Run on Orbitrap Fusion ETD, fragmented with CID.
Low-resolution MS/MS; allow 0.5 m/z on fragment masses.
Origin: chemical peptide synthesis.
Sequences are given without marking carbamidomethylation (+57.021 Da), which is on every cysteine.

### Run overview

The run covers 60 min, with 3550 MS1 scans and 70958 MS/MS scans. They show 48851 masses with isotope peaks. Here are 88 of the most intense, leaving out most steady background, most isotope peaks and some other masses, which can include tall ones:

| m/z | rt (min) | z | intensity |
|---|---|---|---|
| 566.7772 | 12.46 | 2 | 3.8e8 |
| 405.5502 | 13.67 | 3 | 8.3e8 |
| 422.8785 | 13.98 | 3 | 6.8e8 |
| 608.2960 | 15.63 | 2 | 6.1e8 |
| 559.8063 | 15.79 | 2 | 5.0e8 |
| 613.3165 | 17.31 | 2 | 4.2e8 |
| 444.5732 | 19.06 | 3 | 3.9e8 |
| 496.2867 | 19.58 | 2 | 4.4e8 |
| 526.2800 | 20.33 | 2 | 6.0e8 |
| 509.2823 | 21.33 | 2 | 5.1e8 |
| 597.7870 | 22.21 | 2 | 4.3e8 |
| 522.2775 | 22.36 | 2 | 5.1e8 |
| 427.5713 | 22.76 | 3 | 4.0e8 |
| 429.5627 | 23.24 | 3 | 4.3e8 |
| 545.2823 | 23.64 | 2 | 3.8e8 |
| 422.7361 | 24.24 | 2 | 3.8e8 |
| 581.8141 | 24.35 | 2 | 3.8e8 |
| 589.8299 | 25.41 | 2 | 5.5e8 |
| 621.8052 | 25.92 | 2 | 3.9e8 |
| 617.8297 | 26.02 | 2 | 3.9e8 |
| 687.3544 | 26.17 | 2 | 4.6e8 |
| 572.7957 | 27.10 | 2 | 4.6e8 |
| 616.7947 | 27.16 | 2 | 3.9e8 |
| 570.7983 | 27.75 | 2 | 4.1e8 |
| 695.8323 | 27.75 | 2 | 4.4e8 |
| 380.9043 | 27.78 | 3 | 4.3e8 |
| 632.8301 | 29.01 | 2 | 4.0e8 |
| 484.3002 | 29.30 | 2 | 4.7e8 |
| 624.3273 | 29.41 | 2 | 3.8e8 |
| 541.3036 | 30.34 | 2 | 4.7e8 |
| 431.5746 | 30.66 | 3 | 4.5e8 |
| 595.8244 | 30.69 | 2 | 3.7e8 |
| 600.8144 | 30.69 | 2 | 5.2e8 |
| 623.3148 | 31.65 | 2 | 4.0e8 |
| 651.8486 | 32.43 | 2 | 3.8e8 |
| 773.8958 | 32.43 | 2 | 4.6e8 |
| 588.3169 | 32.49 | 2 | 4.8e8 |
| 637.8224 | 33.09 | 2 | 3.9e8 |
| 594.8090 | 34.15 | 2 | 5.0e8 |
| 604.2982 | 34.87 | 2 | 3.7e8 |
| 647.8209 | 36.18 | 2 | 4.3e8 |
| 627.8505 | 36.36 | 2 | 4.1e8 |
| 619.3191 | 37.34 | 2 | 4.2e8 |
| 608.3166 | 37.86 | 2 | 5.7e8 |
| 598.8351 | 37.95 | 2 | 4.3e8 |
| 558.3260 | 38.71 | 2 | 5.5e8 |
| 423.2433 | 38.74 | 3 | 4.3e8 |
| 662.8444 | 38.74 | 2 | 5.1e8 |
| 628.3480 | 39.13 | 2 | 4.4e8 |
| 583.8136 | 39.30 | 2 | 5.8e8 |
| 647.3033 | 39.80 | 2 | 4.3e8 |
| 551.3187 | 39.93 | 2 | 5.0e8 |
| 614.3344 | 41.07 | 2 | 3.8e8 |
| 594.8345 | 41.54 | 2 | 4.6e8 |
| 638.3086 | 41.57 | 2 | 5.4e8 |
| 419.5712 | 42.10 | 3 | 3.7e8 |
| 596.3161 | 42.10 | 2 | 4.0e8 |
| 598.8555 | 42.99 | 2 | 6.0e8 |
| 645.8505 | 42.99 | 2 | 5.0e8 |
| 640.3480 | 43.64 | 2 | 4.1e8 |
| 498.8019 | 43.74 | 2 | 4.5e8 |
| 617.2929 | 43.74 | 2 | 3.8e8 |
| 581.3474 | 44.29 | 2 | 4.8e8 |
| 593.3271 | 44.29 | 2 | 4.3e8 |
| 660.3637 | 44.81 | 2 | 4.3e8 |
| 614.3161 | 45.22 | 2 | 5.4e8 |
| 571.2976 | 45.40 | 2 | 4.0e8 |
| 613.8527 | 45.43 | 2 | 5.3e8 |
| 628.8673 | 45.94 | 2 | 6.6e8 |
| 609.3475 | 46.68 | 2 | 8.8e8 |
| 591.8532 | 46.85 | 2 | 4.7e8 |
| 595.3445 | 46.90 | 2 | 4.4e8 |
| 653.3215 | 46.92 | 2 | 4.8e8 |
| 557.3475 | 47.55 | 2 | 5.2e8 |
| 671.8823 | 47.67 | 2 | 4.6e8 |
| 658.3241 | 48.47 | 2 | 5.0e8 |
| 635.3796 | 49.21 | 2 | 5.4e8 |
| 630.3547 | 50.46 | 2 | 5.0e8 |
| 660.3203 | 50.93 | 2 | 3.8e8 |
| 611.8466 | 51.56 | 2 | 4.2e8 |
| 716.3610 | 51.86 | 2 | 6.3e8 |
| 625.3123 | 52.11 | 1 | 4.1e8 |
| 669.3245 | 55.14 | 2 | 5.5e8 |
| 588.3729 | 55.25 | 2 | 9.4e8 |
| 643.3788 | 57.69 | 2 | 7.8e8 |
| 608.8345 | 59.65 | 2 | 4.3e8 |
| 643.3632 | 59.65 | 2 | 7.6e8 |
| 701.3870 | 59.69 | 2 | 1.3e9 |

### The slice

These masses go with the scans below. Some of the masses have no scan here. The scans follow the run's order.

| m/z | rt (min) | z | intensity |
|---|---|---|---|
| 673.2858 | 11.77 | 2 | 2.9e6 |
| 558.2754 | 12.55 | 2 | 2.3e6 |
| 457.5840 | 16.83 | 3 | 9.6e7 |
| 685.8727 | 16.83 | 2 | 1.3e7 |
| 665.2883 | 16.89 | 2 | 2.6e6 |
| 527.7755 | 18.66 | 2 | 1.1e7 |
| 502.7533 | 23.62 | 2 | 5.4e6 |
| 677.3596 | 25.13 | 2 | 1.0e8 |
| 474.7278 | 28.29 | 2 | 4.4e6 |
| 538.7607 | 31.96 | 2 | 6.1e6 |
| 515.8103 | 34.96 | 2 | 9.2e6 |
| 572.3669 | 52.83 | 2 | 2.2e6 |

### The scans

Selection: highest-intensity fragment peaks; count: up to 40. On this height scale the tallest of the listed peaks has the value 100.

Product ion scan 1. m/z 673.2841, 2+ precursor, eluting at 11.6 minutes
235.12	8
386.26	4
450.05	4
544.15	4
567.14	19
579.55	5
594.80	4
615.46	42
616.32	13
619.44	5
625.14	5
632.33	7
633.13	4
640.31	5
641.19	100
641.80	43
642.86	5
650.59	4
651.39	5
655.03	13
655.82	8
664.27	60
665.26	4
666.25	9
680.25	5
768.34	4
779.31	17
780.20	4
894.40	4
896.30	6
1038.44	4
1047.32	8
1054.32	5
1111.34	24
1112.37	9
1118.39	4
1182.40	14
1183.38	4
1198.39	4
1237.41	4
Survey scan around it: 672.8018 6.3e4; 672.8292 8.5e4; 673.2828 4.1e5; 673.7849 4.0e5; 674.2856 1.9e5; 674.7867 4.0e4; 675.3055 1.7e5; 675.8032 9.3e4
Ions assigned: [(450.05, "y_3"), (680.25, "y_5"), (779.31, "y_6"), (894.40, "y_7"), (1054.32, "y_8"), (1111.34, "y_9"), (1182.40, "y_10"), (235.12, "b_2"), (567.14, "b_5"), (666.25, "b_6"), (896.30, "b_8"), (664.27, "p-H2O++"), (780.20, "y_6 13C"), (1112.37, "y_9 13C"), (1183.38, "y_10 13C")]
Potential peptides: {"(+26.02)-HAGCDVTEM(+15.99)QR": "very likely"}

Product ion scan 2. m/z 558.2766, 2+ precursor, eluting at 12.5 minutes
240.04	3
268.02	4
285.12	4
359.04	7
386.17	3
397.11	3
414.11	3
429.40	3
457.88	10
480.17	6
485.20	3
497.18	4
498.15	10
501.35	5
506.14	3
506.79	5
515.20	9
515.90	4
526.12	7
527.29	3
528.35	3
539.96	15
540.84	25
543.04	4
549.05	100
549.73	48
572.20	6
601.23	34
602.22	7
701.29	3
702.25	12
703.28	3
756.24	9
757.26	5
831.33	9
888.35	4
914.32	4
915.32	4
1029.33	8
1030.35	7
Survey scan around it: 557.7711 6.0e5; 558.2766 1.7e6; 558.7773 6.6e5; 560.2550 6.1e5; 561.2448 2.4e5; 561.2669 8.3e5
Ions assigned: [(601.23, "y_5"), (702.25, "y_6"), (831.33, "y_7"), (285.12, "b_3"), (414.11, "b_4"), (515.20, "b_5"), (268.02, "b_3-NH3"), (397.11, "b_4-NH3"), (497.18, "b_5-H2O"), (498.15, "b_5-NH3"), (386.17, "a_4"), (549.05, "p-H2O++"), (602.22, "y_5 13C"), (703.28, "y_6 13C")]
Potential peptides: {"QGVETPSQNR": "likely"}

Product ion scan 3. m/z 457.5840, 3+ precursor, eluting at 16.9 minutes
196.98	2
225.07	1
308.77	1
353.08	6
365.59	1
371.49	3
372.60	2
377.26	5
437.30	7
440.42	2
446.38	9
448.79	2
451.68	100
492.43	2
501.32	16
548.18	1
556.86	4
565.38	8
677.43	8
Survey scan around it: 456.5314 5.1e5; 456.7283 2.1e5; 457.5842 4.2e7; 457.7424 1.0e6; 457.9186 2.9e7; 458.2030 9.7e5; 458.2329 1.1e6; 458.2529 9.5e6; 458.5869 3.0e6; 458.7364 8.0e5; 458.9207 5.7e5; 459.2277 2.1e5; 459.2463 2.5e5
Ions assigned: [(437.30, "y_7++"), (501.32, "y_8++"), (565.38, "y_9++"), (377.26, "y_9+++"), (353.08, "b_3-NH3"), (451.68, "p-H2O+++")]
Potential peptides: {"QLQQEQLERAK": "near certain"}

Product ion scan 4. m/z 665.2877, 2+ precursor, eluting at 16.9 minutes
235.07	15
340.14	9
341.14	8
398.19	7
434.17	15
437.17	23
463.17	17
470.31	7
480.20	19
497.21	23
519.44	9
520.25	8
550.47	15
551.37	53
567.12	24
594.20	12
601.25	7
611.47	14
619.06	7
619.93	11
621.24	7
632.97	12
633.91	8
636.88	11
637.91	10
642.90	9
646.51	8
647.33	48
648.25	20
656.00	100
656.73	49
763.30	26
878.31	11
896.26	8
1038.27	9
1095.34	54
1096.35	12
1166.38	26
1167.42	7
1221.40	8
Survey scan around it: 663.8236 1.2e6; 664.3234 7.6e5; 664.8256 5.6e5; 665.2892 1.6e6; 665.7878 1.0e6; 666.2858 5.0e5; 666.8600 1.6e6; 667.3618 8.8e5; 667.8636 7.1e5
Compared with scan 1, this peptide measures about 15.99 Da lighter. The peaks in common include scan 1's b_2, b_5 and b_8. Shifted by that mass: that scan's y_3 to 434.17, y_6 to 763.30, y_8 to 1038.27, y_9 to 1095.34, y_10 to 1166.38.
Ions assigned: [(434.17, "y_3"), (763.30, "y_6"), (1038.27, "y_8"), (1095.34, "y_9"), (1166.38, "y_10"), (235.07, "b_2"), (567.12, "b_5"), (896.26, "b_8"), (878.31, "y_7 or b_8-H2O"), (656.00, "p-H2O++"), (1096.35, "y_9 13C"), (1167.42, "y_10 13C")]
Potential peptides: {"(+26.02)-HAGCDVTEMQR": "likely"}

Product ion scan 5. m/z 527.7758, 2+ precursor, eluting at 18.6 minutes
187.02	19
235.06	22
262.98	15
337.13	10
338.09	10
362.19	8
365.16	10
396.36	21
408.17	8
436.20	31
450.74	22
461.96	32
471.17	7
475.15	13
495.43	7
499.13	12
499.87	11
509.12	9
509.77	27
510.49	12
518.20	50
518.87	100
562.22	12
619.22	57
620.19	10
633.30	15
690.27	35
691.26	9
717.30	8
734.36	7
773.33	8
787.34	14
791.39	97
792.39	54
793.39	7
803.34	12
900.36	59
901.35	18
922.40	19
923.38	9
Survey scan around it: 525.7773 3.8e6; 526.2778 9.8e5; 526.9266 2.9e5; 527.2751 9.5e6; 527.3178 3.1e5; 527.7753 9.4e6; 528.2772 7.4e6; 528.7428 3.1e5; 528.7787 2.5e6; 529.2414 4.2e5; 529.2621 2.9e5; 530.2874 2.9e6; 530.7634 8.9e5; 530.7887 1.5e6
Ions assigned: [(338.09, "y_2"), (475.15, "y_3"), (562.22, "y_4"), (619.22, "y_5"), (690.27, "y_6"), (803.34, "y_7"), (900.36, "y_8"), (450.74, "y_8++"), (499.13, "y_9++"), (365.16, "b_4"), (436.20, "b_5"), (717.30, "b_8"), (235.06, "b_3-NH3"), (337.13, "a_4"), (408.17, "a_5"), (518.87, "p-H2O++"), (620.19, "y_5 13C"), (691.26, "y_6 13C"), (901.35, "y_8 13C")]
Potential peptides: {"GPPLAGSHYR": "near certain"}

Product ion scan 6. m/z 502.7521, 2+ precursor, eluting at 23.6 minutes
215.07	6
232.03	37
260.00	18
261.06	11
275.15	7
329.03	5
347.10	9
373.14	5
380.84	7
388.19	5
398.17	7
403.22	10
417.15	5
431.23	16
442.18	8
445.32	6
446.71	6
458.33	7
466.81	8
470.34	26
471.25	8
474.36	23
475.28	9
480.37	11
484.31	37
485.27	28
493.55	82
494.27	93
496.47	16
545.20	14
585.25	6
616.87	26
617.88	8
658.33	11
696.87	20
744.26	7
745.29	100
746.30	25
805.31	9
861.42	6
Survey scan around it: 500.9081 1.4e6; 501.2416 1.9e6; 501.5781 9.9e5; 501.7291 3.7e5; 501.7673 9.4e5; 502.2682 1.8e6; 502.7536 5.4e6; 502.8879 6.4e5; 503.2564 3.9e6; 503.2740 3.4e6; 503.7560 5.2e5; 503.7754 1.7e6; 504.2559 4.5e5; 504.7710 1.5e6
Ions assigned: [(261.06, "y_3"), (398.17, "y_4"), (545.20, "y_5"), (658.33, "y_6"), (745.29, "y_7"), (260.00, "b_2"), (347.10, "b_3"), (744.26, "b_6"), (329.03, "b_3-H2O"), (442.18, "b_4-H2O"), (232.03, "a_2"), (493.55, "p-H2O++"), (746.30, "y_7 13C")]
Potential peptides: {"CVSLFHGGK": "near certain"}

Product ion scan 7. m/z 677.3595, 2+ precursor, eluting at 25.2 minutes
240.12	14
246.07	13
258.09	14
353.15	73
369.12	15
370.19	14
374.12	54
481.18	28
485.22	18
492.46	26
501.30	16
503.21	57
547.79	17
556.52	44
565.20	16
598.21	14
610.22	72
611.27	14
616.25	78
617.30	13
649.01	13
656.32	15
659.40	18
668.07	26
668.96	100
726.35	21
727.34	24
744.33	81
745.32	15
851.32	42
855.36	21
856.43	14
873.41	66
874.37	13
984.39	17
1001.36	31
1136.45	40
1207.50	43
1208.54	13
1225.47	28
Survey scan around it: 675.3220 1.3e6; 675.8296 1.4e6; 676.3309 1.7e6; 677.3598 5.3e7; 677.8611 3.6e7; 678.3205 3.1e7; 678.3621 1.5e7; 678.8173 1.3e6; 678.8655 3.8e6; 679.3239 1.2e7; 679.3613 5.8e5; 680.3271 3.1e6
Ions assigned: [(374.12, "y_3"), (503.21, "y_4"), (616.25, "y_5"), (744.33, "y_6"), (873.41, "y_7"), (1001.36, "y_8"), (501.30, "y_8++"), (565.20, "y_9++"), (353.15, "b_3"), (481.18, "b_4"), (610.22, "b_5"), (851.32, "b_7"), (1136.45, "b_9"), (1207.50, "b_10"), (485.22, "y_4-H2O"), (598.21, "y_5-H2O"), (726.35, "y_6-H2O"), (727.34, "y_6-NH3"), (855.36, "y_7-H2O"), (984.39, "y_8-NH3"), (1225.47, "y_10-NH3"), (668.07, "p-H2O++"), (611.27, "b_5 13C"), (617.30, "y_5 13C"), (745.32, "y_6 13C"), (856.43, "y_7-H2O 13C"), (874.37, "y_7 13C"), (1208.54, "b_10 13C")]
Potential peptides: {"(-17.03)-QLQQEQLERAK": "near certain"}

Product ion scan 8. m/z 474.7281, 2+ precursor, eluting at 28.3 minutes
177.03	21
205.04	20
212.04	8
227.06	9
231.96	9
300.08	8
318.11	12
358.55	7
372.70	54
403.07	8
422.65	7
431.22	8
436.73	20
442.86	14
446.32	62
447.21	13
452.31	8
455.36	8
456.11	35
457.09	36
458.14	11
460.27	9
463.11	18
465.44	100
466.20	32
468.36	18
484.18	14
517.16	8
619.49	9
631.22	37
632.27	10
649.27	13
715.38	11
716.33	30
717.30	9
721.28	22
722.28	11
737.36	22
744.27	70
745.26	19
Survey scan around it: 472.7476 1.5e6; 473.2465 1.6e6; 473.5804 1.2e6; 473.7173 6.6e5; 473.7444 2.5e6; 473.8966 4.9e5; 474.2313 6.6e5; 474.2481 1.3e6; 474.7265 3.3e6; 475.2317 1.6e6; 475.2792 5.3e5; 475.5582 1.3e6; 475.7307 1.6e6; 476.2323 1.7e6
Ions assigned: [(484.18, "y_4"), (631.22, "y_5"), (744.27, "y_6"), (372.70, "y_6++"), (446.32, "y_7++"), (205.04, "b_2"), (318.11, "b_3"), (300.08, "b_3-H2O"), (177.03, "a_2"), (465.44, "p-H2O++"), (632.27, "y_5 13C"), (745.26, "y_6 13C")]
Potential peptides: {"GFLM(+15.99)SSYK": "near certain"}

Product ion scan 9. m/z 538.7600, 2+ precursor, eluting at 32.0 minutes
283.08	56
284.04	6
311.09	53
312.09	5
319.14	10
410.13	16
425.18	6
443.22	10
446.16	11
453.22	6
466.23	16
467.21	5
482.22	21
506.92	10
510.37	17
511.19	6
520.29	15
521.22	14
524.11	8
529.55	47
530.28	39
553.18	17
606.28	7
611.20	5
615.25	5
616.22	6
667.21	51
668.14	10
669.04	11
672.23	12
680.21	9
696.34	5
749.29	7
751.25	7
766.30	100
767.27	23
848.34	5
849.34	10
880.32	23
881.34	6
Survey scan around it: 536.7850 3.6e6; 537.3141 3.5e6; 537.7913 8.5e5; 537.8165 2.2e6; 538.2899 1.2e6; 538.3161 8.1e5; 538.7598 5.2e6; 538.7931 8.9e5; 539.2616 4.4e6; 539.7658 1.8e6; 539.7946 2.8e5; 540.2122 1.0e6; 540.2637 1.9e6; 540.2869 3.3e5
Ions assigned: [(319.14, "y_3"), (466.23, "y_4"), (553.18, "y_5"), (667.21, "y_6"), (766.30, "y_7"), (311.09, "b_2"), (410.13, "b_3"), (524.11, "b_4"), (611.20, "b_5"), (749.29, "y_7-NH3"), (283.08, "a_2"), (529.55, "p-H2O++"), (467.21, "y_4 13C"), (668.14, "y_6 13C"), (767.27, "y_7 13C")]
Potential peptides: {"YFVNSFSGR": "near certain"}

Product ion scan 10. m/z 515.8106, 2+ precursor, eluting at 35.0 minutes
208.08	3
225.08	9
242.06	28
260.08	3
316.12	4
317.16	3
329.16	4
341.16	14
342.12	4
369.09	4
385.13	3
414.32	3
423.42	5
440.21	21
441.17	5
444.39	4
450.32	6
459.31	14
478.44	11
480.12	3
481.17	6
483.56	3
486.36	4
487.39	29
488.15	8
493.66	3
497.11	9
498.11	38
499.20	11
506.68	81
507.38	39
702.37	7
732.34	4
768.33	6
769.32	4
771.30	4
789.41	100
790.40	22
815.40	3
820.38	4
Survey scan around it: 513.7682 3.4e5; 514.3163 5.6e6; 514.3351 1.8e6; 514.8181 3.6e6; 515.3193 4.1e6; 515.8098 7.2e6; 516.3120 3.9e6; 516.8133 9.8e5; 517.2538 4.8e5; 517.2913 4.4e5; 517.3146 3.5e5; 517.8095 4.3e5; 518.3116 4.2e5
Ions assigned: [(260.08, "y_2"), (486.36, "y_4"), (702.37, "y_6"), (789.41, "y_7"), (459.31, "y_8++"), (242.06, "b_2"), (329.16, "b_3"), (225.08, "b_2-NH3"), (506.68, "p-H2O++"), (790.40, "y_7 13C")]
Potential peptides: {"LQSTDLILK": "very likely", "IQSTLDILK": "long shot"}
The fragments do not clearly separate these candidates.

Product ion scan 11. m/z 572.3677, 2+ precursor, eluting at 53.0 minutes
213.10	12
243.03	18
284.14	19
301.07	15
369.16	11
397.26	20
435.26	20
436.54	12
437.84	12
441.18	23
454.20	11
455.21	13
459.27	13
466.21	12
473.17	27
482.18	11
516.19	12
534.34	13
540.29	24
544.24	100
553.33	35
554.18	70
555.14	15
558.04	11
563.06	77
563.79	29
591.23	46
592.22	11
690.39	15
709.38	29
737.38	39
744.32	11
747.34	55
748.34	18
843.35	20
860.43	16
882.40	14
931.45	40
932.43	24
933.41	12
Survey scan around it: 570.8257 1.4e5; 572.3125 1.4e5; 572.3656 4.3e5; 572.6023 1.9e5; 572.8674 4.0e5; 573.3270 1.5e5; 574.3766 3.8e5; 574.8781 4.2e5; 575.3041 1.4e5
Ions assigned: [(435.26, "y_3"), (534.34, "y_4"), (591.23, "y_5"), (690.39, "y_6"), (747.34, "y_7"), (860.43, "y_8"), (931.45, "y_9"), (466.21, "y_9++"), (213.10, "b_2"), (284.14, "b_3"), (397.26, "b_4"), (454.20, "b_5"), (553.33, "b_6"), (709.38, "b_8"), (516.19, "y_4-H2O"), (369.16, "a_4"), (563.06, "p-H2O++"), (592.22, "y_5 13C"), (748.34, "y_7 13C"), (932.43, "y_9 13C")]
Potential peptides: {"VIALGVGVFLR": "near certain"}

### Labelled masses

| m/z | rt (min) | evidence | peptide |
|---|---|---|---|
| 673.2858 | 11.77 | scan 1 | (+26.02)-HAGCDVTEM(+15.99)QR |
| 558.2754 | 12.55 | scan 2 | QGVETPSQNR (uncertain) |
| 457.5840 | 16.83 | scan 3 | QLQQEQLERAK |
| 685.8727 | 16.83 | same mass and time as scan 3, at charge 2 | QLQQEQLERAK |
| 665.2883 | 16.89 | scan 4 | (+26.02)-HAGCDVTEMQR (uncertain) |
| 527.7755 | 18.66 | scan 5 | GPPLAGSHYR |
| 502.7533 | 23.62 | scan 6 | CVSLFHGGK |
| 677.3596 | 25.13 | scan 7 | (-17.03)-QLQQEQLERAK |
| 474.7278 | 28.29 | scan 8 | GFLM(+15.99)SSYK |
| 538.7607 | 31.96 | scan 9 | YFVNSFSGR |
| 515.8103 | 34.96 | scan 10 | LQSTDLILK |
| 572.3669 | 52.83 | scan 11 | VIALGVGVFLR |